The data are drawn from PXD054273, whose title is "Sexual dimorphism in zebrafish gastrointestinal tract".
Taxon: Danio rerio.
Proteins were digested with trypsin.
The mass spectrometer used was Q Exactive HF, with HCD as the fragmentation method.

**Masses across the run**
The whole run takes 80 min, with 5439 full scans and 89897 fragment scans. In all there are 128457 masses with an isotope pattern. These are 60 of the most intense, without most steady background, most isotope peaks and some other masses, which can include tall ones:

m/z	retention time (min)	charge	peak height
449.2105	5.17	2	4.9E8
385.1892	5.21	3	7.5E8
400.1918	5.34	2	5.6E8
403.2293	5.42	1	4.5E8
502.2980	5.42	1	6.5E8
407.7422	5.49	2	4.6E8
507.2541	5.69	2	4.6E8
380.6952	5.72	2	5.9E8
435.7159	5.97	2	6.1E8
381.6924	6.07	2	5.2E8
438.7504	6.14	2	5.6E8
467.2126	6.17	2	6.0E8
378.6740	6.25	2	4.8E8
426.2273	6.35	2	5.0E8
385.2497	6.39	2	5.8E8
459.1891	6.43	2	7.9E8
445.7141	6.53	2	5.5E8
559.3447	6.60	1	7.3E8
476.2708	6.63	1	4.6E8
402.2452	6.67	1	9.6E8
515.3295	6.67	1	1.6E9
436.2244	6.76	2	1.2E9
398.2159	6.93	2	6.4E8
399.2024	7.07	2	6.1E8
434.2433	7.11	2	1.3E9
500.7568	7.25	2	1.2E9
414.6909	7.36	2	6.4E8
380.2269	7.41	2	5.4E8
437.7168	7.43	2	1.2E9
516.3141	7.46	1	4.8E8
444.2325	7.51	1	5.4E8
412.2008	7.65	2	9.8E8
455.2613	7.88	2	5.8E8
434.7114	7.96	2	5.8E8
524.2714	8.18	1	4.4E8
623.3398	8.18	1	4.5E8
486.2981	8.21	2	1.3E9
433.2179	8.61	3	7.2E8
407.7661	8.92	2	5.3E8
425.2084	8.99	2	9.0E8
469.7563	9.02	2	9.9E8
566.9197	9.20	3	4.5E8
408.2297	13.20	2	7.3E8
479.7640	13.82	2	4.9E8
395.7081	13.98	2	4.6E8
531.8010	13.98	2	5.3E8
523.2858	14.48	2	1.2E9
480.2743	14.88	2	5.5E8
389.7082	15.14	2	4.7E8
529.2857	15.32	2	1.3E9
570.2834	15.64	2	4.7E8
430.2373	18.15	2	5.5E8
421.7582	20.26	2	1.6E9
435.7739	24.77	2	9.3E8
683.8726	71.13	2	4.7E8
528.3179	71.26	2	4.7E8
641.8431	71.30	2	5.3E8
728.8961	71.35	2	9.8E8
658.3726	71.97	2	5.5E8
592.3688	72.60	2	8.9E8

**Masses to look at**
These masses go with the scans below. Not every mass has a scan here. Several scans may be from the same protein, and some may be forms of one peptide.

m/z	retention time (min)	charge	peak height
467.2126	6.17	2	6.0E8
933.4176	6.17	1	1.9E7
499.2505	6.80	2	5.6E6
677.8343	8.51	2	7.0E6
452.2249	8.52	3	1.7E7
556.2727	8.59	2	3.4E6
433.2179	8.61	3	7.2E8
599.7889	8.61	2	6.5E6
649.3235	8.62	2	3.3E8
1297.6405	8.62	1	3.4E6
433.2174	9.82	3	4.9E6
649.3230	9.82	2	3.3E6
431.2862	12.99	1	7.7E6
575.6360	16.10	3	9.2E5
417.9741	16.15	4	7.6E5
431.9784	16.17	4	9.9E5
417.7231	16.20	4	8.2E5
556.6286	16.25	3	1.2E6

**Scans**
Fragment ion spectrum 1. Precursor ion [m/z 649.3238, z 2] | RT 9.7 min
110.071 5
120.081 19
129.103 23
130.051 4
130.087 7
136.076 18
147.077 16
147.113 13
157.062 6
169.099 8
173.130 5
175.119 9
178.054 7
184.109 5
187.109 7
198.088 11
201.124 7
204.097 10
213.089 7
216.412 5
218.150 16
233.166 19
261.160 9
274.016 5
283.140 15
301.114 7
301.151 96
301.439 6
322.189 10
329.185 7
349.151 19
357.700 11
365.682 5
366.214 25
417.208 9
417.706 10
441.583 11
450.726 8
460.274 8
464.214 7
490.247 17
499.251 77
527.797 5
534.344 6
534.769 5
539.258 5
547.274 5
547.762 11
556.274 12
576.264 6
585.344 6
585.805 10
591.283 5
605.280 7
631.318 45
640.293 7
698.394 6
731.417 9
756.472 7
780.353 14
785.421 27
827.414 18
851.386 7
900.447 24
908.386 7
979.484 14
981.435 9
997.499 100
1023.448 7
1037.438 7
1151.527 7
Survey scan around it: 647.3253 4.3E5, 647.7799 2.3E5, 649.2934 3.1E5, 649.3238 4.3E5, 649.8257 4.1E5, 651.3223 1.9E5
Fragment matches:
* 147.113 = y1
* 218.150 = y2
* 460.274 = y4
* 785.421 = y7
* 900.447 = y8
* 450.726 = y8^2
* 997.499 = y9
* 499.251 = y9^2
* 556.274 = y10^2
* 187.109 = b2
* 301.151 = b3
* 1151.527 = b11
* 129.103 = y1-H2O
* 130.087 = y1-NH3
* 201.124 = y2-NH3
* 329.185 = y3-H2O
* 979.484 = y9-H2O
* 490.247 = y9-H2O^2
* 547.274 = y10-H2O^2
* 547.762 = y10-NH3^2
* 591.283 = y11-NH3^2
* 169.099 = b2-H2O
* 283.140 = b3-H2O
* 213.089 = internal PD
* 110.071 = H immonium
Candidate sequences:
* VSNPDSTHIEAK: 99%
Source protein: Sucrase-isomaltase, intestinal (si, A0AC58HWA7)

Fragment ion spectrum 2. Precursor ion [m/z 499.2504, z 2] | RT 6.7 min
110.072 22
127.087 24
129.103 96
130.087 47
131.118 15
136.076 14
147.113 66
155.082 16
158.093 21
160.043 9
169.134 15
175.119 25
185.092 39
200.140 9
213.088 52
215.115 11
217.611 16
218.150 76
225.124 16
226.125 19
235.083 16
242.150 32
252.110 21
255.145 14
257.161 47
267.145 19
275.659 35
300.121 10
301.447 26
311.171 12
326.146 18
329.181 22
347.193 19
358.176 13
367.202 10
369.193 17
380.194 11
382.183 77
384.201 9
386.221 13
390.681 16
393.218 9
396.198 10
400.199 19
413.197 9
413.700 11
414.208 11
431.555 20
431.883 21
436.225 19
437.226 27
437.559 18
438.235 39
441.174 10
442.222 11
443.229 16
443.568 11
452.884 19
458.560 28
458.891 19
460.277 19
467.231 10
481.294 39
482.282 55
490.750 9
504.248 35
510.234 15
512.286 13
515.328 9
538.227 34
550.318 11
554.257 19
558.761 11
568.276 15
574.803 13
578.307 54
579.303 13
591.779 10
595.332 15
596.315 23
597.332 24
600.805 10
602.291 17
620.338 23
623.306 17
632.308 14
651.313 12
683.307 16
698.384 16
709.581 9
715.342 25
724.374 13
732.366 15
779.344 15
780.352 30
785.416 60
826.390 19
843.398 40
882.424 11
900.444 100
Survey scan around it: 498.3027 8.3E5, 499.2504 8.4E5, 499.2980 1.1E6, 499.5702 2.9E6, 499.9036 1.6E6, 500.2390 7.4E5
Compared with scan 1, this peptide measures about 300.15 Da lighter. The peaks in common include scan 1's y1, y2, y4, y7 and y8.
Fragment matches:
* 147.113 = y1
* 218.150 = y2
* 347.193 = y3
* 460.277 = y4
* 597.332 = y5
* 698.384 = y6
* 785.416 = y7
* 393.218 = y7^2
* 900.444 = y8
* 213.088 = b2
* 300.121 = b3
* 538.227 = b5
* 651.313 = b6
* 780.352 = b7
* 390.681 = b7^2
* 129.103 = y1-H2O
* 130.087 = y1-NH3
* 200.140 = y2-H2O
* 329.181 = y3-H2O
* 882.424 = y8-H2O
* 185.092 = a2
* 510.234 = a5
* 326.146 = internal STH
* 380.194 = internal HIE
* 441.174 = internal DSTH
* 110.072 = H immonium
Candidate sequences:
* PDSTHIEAK: 99%
Source protein: Sucrase-isomaltase, intestinal (si, A0AC58HWA7)

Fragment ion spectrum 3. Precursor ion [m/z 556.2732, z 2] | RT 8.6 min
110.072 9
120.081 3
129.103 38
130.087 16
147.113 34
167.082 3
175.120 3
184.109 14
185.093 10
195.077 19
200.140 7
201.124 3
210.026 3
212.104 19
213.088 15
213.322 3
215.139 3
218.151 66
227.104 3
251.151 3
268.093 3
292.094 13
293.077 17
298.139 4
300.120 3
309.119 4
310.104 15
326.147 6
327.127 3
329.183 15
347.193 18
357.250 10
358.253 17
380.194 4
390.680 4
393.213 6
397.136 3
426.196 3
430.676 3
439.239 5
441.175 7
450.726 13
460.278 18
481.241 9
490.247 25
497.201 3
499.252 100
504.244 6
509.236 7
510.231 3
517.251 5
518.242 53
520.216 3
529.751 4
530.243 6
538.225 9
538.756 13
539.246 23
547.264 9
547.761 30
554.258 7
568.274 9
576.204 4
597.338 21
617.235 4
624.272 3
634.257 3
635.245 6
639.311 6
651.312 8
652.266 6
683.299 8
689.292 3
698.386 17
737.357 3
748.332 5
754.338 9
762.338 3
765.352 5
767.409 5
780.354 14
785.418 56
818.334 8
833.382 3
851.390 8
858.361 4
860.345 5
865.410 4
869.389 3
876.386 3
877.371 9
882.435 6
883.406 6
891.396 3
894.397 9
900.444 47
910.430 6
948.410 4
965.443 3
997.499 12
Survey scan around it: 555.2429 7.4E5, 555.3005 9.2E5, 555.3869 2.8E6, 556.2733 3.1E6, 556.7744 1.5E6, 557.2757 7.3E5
Compared with scan 2, this peptide measures about 114.05 Da heavier. Shared peaks include that scan's y2, y3, y4, y5, y6, y7, y7^2 and y8. Shifted by that mass: that scan's b2 to 327.127 (b3 here), b5 to 652.266 (b6 here), b6 to 765.352 (b7 here), b7 to 894.397 (b8 here).
Fragment matches:
* 147.113 = y1
* 218.151 = y2
* 347.193 = y3
* 460.278 = y4
* 597.338 = y5
* 698.386 = y6
* 785.418 = y7
* 393.213 = y7^2
* 900.444 = y8
* 450.726 = y8^2
* 997.499 = y9
* 499.252 = y9^2
* 212.104 = b2
* 327.127 = b3
* 652.266 = b6
* 765.352 = b7
* 894.397 = b8
* 965.443 = b9
* 129.103 = y1-H2O
* 130.087 = y1-NH3
* 200.140 = y2-H2O
* 201.124 = y2-NH3
* 329.183 = y3-H2O
* 767.409 = y7-H2O
* 882.435 = y8-H2O
* 490.247 = y9-H2O^2
* 195.077 = b2-NH3
* 309.119 = b3-H2O
* 310.104 = b3-NH3
* 397.136 = b4-NH3
* 497.201 = b5-H2O
* 634.257 = b6-H2O
* 635.245 = b6-NH3
* 748.332 = b7-NH3
* 876.386 = b8-H2O
* 877.371 = b8-NH3
* 948.410 = b9-NH3
* 184.109 = a2
* 624.272 = a6
* 737.357 = a7
* 547.264 = prec-H2O^2
* 547.761 = prec-NH3^2
* 185.093 = internal PD-CO
* 213.088 = internal PD
* 251.151 = internal HI
* 300.120 = internal PDS
* 326.147 = internal STH
* 380.194 = internal HIE
* 441.175 = internal DSTH
* 481.241 = internal THIE
* 538.225 = internal PDSTH
* 651.312 = internal PDSTHI
* 110.072 = H immonium
Candidate sequences:
* NPDSTHIEAK: 99%
Source protein: Sucrase-isomaltase, intestinal (si, A0AC58HWA7)

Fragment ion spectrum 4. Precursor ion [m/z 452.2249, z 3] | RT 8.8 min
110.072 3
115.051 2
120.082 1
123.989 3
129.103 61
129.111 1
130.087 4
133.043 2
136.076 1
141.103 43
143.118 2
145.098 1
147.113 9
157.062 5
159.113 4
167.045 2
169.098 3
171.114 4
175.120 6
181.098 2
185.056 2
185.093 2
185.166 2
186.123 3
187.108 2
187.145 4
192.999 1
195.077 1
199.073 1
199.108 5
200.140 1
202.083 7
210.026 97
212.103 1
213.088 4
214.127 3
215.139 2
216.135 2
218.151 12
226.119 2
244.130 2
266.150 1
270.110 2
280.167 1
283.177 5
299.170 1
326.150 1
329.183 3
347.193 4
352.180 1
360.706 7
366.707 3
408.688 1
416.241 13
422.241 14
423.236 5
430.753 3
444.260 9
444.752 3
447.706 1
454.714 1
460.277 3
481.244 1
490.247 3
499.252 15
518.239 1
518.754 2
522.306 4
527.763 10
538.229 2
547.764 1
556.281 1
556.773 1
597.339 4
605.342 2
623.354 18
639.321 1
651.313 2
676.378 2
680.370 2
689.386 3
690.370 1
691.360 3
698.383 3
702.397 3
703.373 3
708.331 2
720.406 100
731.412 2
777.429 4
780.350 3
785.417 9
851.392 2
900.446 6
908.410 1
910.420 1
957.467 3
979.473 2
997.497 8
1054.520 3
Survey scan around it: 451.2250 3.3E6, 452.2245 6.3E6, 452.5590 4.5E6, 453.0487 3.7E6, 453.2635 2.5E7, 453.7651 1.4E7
Fragment matches:
* 147.113 = y1
* 218.151 = y2
* 347.193 = y3
* 460.277 = y4
* 597.339 = y5
* 299.170 = y5^2
* 698.383 = y6
* 785.417 = y7
* 900.446 = y8
* 997.497 = y9
* 499.252 = y9^2
* 244.130 = b2
* 130.087 = y1-NH3
* 200.140 = y2-H2O
* 329.183 = y3-H2O
* 680.370 = y6-H2O
* 490.247 = y9-H2O^2
* 547.764 = y10-NH3^2
* 226.119 = b2-H2O
* 129.103 = a1
* 216.135 = a2
* 481.244 = internal THIE
* 538.229 = internal PDSTH
* 651.313 = internal PDSTHI
* 110.072 = H immonium
Candidate sequences:
* [Carbamidomethyl]-VSNPDSTHIEAK: 35%
Source protein: Sucrase-isomaltase, intestinal (si, A0AC58HWA7), if the peptide is right

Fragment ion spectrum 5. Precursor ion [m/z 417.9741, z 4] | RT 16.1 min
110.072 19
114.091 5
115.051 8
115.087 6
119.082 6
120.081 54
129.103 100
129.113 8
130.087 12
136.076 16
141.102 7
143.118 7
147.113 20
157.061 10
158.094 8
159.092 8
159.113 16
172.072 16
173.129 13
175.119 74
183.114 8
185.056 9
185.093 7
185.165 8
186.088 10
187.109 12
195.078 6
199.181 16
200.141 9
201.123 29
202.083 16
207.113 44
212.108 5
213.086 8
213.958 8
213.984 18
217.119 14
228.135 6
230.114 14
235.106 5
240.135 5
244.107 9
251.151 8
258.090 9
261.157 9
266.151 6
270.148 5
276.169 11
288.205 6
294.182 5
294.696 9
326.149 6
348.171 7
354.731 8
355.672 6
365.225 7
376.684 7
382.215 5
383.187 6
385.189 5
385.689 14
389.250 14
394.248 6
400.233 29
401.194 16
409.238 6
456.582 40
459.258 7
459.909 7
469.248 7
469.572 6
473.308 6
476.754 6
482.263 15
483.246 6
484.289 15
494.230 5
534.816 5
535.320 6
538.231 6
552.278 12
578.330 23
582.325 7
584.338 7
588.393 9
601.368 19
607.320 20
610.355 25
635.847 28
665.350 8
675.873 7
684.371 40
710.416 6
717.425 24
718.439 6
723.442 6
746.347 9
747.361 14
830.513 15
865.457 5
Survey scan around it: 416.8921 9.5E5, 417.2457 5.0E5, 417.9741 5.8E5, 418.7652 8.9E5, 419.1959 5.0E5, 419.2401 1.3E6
Fragment matches:
* 175.119 = y1
* 276.169 = y2
* 389.250 = y3
* 294.696 = y5^2
* 717.425 = y6
* 830.513 = y7
* 484.289 = y8^2
* 534.816 = y9^2
* 578.330 = y10^2
* 635.847 = y11^2
* 684.371 = y12^2
* 456.582 = y12^3
* 187.109 = b2
* 158.094 = y1-NH3
* 159.113 = a2
* 326.149 = internal STH
* 538.231 = internal PDSTH
* 110.072 = H immonium
* 129.113 = R immonium
* 535.320 = y9^2 iso1
Candidate sequences:
* VSNPDSTHIEAKLTR as its M+1 isotope: 99%
Source protein: Sucrase-isomaltase, intestinal (si, A0AC58HWA7)

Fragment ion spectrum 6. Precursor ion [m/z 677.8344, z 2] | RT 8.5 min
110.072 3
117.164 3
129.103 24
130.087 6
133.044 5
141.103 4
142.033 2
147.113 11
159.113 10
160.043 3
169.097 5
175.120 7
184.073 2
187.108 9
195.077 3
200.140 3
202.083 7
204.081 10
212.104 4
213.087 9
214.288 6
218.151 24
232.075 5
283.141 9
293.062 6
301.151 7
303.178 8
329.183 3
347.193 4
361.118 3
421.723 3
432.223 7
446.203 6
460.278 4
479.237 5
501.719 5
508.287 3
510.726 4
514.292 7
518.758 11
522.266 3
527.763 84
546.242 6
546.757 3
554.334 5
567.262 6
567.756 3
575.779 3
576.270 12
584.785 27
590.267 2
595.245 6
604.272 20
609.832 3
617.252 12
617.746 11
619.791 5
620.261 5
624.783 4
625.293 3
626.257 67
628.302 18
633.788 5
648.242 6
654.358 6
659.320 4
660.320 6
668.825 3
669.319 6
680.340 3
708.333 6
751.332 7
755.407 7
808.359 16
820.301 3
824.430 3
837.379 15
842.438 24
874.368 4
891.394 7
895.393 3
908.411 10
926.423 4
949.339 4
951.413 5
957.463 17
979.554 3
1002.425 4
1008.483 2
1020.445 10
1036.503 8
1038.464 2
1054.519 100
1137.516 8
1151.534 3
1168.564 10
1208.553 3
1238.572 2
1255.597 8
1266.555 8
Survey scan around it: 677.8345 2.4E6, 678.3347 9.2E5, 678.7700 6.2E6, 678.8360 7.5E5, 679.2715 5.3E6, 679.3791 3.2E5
Relative to scan 1, the neutral mass is about 57.02 Da heavier. Recurring here: scan 1's b2, b3, y1, y2 and y4. Shifted by that mass, divided by the ion's charge: scan 1's b11 to 1208.553, y7 to 842.438, y8 to 957.463, y8^2 to 479.237, y9 to 1054.519.
Fragment matches:
* 147.113 = y1
* 218.151 = y2
* 347.193 = y3
* 460.278 = y4
* 654.358 = y5
* 755.407 = y6
* 842.438 = y7
* 421.723 = y7^2
* 957.463 = y8
* 479.237 = y8^2
* 1054.519 = y9
* 527.763 = y9^2
* 1168.564 = y10
* 584.785 = y10^2
* 1255.597 = y11
* 628.302 = y11^2
* 187.108 = b2
* 301.151 = b3
* 895.393 = b8
* 1008.483 = b9
* 1137.516 = b10
* 1208.553 = b11
* 129.103 = y1-H2O
* 130.087 = y1-NH3
* 200.140 = y2-H2O
* 329.183 = y3-H2O
* 824.430 = y7-H2O
* 1036.503 = y9-H2O
* 518.758 = y9-H2O^2
* 1151.534 = y10-NH3
* 575.779 = y10-H2O^2
* 576.270 = y10-NH3^2
* 1238.572 = y11-NH3
* 619.791 = y11-NH3^2
* 169.097 = b2-H2O
* 283.141 = b3-H2O
* 159.113 = a2
* 668.825 = prec-H2O^2
* 669.319 = prec-NH3^2
* 184.073 = internal SN-H2O
* 202.083 = internal SN
* 212.104 = internal NP
* 213.087 = internal PD
* 595.245 = internal PDSTH[Carbamidomethyl]
* 708.333 = internal PDSTH[Carbamidomethyl]I
* 110.072 = H immonium
Candidate sequences:
* VSNPDSTH[Carbamidomethyl]IEAK: 90%
Source protein: Sucrase-isomaltase, intestinal (si, A0AC58HWA7)

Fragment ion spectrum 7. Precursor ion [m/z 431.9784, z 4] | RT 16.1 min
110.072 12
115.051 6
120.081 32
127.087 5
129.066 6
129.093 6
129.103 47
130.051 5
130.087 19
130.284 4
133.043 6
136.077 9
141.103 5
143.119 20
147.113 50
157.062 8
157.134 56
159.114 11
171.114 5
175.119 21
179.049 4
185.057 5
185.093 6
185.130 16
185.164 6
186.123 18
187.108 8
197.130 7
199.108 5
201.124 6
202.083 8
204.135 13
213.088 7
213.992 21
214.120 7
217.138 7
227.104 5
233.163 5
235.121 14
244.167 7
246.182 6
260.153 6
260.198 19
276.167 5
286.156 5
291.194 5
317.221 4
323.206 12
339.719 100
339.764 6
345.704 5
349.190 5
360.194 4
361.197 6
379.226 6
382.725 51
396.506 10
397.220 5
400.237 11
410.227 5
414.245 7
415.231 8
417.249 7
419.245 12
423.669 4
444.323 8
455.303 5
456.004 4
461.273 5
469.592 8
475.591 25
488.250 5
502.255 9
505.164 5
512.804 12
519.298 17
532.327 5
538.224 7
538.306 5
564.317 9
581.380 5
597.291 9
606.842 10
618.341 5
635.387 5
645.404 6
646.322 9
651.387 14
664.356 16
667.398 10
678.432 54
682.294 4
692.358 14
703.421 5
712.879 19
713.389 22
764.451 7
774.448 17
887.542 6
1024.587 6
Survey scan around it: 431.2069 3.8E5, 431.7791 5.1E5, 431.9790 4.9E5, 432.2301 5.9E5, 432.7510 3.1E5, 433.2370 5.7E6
Relative to scan 6, this peptide measures about 370.23 Da heavier. Shared peaks include scan 6's b2. Shifted by that mass, divided by the ion's charge: scan 6's y5 to 1024.587 (y8 here), y7^2 to 606.842 (y10^2 here), y8^2 to 664.356 (y11^2 here), y9^2 to 712.879 (y12^2 here).
Fragment matches:
* 175.119 = y1
* 276.167 = y2
* 645.404 = y5
* 323.206 = y5^2
* 774.448 = y6
* 887.542 = y7
* 1024.587 = y8
* 512.804 = y8^2
* 606.842 = y10^2
* 664.356 = y11^2
* 712.879 = y12^2
* 475.591 = y12^3
* 187.108 = b2
* 186.123 = y3-H2O^2
* 159.114 = a2
* 110.072 = H immonium
Candidate sequences:
* VSNPDSTHIEAK[Carbamidomethyl]LTR: 70%
Source protein: Sucrase-isomaltase, intestinal (si, A0AC58HWA7), if the peptide is right

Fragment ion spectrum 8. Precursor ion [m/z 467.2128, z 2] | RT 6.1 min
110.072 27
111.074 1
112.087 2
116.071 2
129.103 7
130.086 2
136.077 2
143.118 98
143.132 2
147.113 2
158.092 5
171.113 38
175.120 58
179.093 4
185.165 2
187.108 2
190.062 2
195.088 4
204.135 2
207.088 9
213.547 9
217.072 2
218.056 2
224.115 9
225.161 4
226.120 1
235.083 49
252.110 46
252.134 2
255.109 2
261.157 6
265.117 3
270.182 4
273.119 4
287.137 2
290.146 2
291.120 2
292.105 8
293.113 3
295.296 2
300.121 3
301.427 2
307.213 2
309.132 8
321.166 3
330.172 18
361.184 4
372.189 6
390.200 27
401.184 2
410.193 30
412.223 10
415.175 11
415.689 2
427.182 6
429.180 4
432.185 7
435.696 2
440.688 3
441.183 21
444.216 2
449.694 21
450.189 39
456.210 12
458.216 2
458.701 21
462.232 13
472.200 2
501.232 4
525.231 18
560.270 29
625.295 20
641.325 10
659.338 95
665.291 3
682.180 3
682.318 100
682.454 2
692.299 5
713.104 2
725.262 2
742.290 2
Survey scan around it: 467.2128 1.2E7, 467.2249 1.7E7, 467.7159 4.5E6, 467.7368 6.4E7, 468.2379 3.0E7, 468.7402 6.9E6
Fragment matches:
* 175.120 = y1
* 290.146 = y2
* 361.184 = y3
* 462.232 = y4
* 625.295 = y5
* 682.318 = y6
* 410.193 = y7^2
* 252.110 = b2
* 309.132 = b3
* 472.200 = b4
* 158.092 = y1-NH3
* 273.119 = y2-NH3
* 665.291 = y6-NH3
* 401.184 = y7-H2O^2
* 235.083 = b2-NH3
* 291.120 = b3-H2O
* 292.105 = b3-NH3
* 224.115 = a2
* 458.701 = prec-NH3^2
* 195.088 = internal HG
* 265.117 = internal YT
* 110.072 = H immonium
* 112.087 = R-NH3 immonium
* 136.077 = Y immonium
* 111.074 = H immonium iso1
Candidate sequences:
* NHGYTADR: 99%
Source protein: Sucrase-isomaltase, intestinal (si, A0AC58HWA7)

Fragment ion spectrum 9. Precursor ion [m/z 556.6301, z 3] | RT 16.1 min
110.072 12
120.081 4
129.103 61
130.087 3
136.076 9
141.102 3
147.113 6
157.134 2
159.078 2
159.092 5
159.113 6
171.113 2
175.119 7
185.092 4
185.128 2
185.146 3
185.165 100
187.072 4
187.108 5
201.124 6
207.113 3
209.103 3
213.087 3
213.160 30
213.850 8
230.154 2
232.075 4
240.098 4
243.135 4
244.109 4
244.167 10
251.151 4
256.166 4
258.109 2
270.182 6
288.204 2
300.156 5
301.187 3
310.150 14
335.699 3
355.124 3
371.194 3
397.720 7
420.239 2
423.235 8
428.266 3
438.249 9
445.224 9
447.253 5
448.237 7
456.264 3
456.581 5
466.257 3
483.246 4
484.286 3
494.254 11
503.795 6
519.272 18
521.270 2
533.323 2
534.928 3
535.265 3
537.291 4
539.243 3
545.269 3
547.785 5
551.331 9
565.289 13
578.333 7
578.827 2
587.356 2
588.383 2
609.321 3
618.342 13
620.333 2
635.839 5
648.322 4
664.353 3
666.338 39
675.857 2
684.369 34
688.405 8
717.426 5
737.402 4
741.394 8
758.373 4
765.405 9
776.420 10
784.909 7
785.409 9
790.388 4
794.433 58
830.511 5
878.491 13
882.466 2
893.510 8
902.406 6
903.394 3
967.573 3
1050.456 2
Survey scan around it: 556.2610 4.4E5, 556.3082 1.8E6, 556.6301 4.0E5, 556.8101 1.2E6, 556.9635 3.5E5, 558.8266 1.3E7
Compared with scan 6, the neutral mass is about 313.21 Da heavier. The peaks in common include that scan's b2. Shifted by that mass, divided by the ion's charge: scan 6's y5 to 967.573 (y8 here), y7^2 to 578.333 (y10^2 here), y8^2 to 635.839 (y11^2 here), y9^2 to 684.369 (y12^2 here), y10^2 to 741.394 (y13^2 here).
Fragment matches:
* 175.119 = y1
* 588.383 = y5
* 717.426 = y6
* 830.511 = y7
* 967.573 = y8
* 484.286 = y8^2
* 578.333 = y10^2
* 635.839 = y11^2
* 684.369 = y12^2
* 456.581 = y12^3
* 741.394 = y13^2
* 784.909 = y14^2
* 187.108 = b2
* 675.857 = y12-NH3^2
* 159.113 = a2
* 110.072 = H immonium
* 785.409 = y14^2 iso1
Candidate sequences:
* VSNPDSTHIEAKLTR: 90%
Source protein: Sucrase-isomaltase, intestinal (si, A0AC58HWA7)

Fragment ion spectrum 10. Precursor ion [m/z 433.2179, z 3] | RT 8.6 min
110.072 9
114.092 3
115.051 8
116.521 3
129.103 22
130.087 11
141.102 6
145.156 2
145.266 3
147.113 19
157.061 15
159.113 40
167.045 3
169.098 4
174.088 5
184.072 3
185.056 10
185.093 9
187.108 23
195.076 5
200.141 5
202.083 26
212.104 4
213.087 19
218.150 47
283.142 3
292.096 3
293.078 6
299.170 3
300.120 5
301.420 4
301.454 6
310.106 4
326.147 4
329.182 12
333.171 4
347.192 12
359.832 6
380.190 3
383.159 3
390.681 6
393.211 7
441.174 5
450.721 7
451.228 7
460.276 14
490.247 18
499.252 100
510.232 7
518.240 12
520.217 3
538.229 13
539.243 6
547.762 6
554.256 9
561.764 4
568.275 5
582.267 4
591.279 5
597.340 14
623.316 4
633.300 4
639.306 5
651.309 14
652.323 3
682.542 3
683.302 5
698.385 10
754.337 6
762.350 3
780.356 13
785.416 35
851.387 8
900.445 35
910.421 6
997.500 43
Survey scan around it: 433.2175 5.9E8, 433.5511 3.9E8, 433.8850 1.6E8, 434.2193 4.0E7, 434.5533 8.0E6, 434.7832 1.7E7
Same neutral mass as scan 1, in a different charge state. Recurring here: that scan's y1, y2, y4, y7, y8, y8^2, y9 and y9^2.
Fragment matches:
* 147.113 = y1
* 218.150 = y2
* 347.192 = y3
* 460.276 = y4
* 597.340 = y5
* 299.170 = y5^2
* 698.385 = y6
* 785.416 = y7
* 393.211 = y7^2
* 900.445 = y8
* 450.721 = y8^2
* 997.500 = y9
* 499.252 = y9^2
* 333.171 = y9^3
* 187.108 = b2
* 129.103 = y1-H2O
* 130.087 = y1-NH3
* 200.141 = y2-H2O
* 329.182 = y3-H2O
* 490.247 = y9-H2O^2
* 547.762 = y10-NH3^2
* 591.279 = y11-NH3^2
* 169.098 = b2-H2O
* 283.142 = b3-H2O
* 380.190 = b4-H2O
* 683.302 = b7-H2O
* 159.113 = a2
* 174.088 = internal SN-CO
* 184.072 = internal SN-H2O
* 185.093 = internal PD-CO
* 202.083 = internal SN
* 212.104 = internal NP
* 213.087 = internal PD
* 300.120 = internal PDS
* 326.147 = internal STH
* 441.174 = internal DSTH
* 451.228 = internal HIEA
* 538.229 = internal PDSTH
* 651.309 = internal PDSTHI
* 110.072 = H immonium
Candidate sequences:
* VSNPDSTHIEAK: 99%
Source protein: Sucrase-isomaltase, intestinal (si, A0AC58HWA7)

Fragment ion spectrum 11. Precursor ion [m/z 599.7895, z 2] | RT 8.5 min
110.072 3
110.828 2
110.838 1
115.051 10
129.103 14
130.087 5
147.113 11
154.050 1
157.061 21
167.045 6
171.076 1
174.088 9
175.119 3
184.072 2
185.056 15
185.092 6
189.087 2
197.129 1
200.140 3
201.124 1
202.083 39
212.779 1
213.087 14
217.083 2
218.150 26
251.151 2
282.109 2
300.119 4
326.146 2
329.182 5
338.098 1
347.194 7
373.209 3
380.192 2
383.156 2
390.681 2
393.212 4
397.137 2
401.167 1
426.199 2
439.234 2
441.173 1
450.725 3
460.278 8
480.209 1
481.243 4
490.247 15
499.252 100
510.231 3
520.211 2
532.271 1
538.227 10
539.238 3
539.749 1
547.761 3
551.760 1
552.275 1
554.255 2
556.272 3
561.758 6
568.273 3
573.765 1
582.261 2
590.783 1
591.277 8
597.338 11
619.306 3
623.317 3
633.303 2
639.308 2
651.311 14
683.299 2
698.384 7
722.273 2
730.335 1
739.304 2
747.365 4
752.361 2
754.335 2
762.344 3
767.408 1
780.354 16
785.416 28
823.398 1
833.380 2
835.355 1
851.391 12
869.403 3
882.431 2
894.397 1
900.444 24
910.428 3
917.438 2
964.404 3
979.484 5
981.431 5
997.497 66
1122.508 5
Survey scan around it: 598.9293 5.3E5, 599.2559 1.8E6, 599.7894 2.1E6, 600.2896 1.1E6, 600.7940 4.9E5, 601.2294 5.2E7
Compared with scan 3, this peptide measures about 87.03 Da heavier. The two peak together, so the shorter may have broken off the longer in the ion source. Recurring here: scan 3's y5, y6, y7, y7^2, y8, y8^2, y9 and y9^2. Shifted by that mass: that scan's b6 to 739.304 (b7 here), b8 to 981.431 (b9 here).
Fragment matches:
* 147.113 = y1
* 218.150 = y2
* 347.194 = y3
* 460.278 = y4
* 597.338 = y5
* 698.384 = y6
* 785.416 = y7
* 393.212 = y7^2
* 900.444 = y8
* 450.725 = y8^2
* 997.497 = y9
* 499.252 = y9^2
* 556.272 = y10^2
* 202.083 = b2
* 739.304 = b7
* 981.431 = b9
* 129.103 = y1-H2O
* 130.087 = y1-NH3
* 200.140 = y2-H2O
* 201.124 = y2-NH3
* 329.182 = y3-H2O
* 767.408 = y7-H2O
* 882.431 = y8-H2O
* 979.484 = y9-H2O
* 490.247 = y9-H2O^2
* 547.761 = y10-NH3^2
* 184.072 = b2-H2O
* 185.056 = b2-NH3
* 282.109 = b3-NH3
* 397.137 = b4-NH3
* 722.273 = b7-NH3
* 835.355 = b8-NH3
* 964.404 = b9-NH3
* 174.088 = a2
* 590.783 = prec-H2O^2
* 591.277 = prec-NH3^2
* 171.076 = internal ST-H2O
* 185.092 = internal PD-CO
* 189.087 = internal ST
* 213.087 = internal PD
* 251.151 = internal HI
* 300.119 = internal PDS
* 326.146 = internal STH
* 380.192 = internal HIE
* 401.167 = internal PDST
* 439.234 = internal STHI
* 441.173 = internal DSTH
* 481.243 = internal THIE
* 538.227 = internal PDSTH
* 651.311 = internal PDSTHI
* 110.072 = H immonium
Candidate sequences:
* SNPDSTHIEAK: 99%
Source protein: Sucrase-isomaltase, intestinal (si, A0AC58HWA7)

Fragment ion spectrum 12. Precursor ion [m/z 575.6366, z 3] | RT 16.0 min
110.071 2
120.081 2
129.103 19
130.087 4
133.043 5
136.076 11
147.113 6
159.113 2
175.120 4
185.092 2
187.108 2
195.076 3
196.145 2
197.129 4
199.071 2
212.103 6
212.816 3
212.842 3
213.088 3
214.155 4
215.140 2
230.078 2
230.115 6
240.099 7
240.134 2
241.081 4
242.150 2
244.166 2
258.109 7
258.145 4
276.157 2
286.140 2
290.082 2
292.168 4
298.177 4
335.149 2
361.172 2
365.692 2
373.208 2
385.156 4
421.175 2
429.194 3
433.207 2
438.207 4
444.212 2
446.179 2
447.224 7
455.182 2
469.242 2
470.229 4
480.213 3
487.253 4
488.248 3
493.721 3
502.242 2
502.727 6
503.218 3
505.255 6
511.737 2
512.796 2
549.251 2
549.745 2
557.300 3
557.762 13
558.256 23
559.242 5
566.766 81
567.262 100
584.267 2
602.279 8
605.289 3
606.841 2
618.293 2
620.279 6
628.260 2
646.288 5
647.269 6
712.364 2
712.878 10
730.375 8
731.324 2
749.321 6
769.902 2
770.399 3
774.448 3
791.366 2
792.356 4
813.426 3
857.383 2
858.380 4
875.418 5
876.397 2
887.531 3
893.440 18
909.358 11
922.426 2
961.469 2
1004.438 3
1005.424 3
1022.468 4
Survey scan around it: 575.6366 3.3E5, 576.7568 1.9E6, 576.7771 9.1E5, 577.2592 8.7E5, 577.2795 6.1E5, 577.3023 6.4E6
Fragment matches:
* 175.120 = y1
* 774.448 = y6
* 887.531 = y7
* 512.796 = y8^2
* 606.841 = y10^2
* 712.878 = y12^2
* 769.902 = y13^2
* 813.426 = y14^2
* 187.108 = b2
* 159.113 = a2
* 110.071 = H immonium
* 770.399 = y13^2 iso1
Candidate sequences:
* VSNPDSTHIE[Carbamidomethyl]AKLTR: 20%
* VSNPDSTHIEAK[Carbamidomethyl]LTR: 20%
The doubt is over which residue is modified.
Source protein: Sucrase-isomaltase, intestinal (si, A0AC58HWA7), if the peptide is right

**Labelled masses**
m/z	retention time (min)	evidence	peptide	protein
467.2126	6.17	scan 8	NHGYTADR	Sucrase-isomaltase, intestinal (A0AC58HWA7)
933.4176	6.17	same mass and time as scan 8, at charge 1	NHGYTADR	Sucrase-isomaltase, intestinal (A0AC58HWA7)
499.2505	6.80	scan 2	PDSTHIEAK	Sucrase-isomaltase, intestinal (A0AC58HWA7)
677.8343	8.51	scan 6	VSNPDSTH[Carbamidomethyl]IEAK	Sucrase-isomaltase, intestinal (A0AC58HWA7)
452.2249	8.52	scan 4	[Carbamidomethyl]-VSNPDSTHIEAK (only a guess)	Sucrase-isomaltase, intestinal (A0AC58HWA7), if the peptide is right
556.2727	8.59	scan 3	NPDSTHIEAK	Sucrase-isomaltase, intestinal (A0AC58HWA7)
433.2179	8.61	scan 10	VSNPDSTHIEAK	Sucrase-isomaltase, intestinal (A0AC58HWA7)
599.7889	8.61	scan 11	SNPDSTHIEAK	Sucrase-isomaltase, intestinal (A0AC58HWA7)
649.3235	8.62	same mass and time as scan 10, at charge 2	VSNPDSTHIEAK	Sucrase-isomaltase, intestinal (A0AC58HWA7)
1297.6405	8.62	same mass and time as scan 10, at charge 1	VSNPDSTHIEAK	Sucrase-isomaltase, intestinal (A0AC58HWA7)
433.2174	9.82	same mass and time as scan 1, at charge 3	VSNPDSTHIEAK	Sucrase-isomaltase, intestinal (A0AC58HWA7)
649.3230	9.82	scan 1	VSNPDSTHIEAK	Sucrase-isomaltase, intestinal (A0AC58HWA7)
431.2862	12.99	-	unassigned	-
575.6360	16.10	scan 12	VSNPDSTHIE[Carbamidomethyl]AKLTR (only a guess)	Sucrase-isomaltase, intestinal (A0AC58HWA7), if the peptide is right
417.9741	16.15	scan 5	VSNPDSTHIEAKLTR as its M+1 isotope	Sucrase-isomaltase, intestinal (A0AC58HWA7)
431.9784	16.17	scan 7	VSNPDSTHIEAK[Carbamidomethyl]LTR (uncertain)	Sucrase-isomaltase, intestinal (A0AC58HWA7), if the peptide is right
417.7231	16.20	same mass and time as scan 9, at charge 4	VSNPDSTHIEAKLTR	Sucrase-isomaltase, intestinal (A0AC58HWA7)
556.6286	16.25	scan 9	VSNPDSTHIEAKLTR	Sucrase-isomaltase, intestinal (A0AC58HWA7)

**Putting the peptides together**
- Scans 1, 2, 3, 5, 6, 8, 9, 10 and 11: 6 peptides of Sucrase-isomaltase, intestinal (si, A0AC58HWA7). These scans cover residues 98-120 of its 1809 residues. Scans 4, 7 and 12 may belong here too.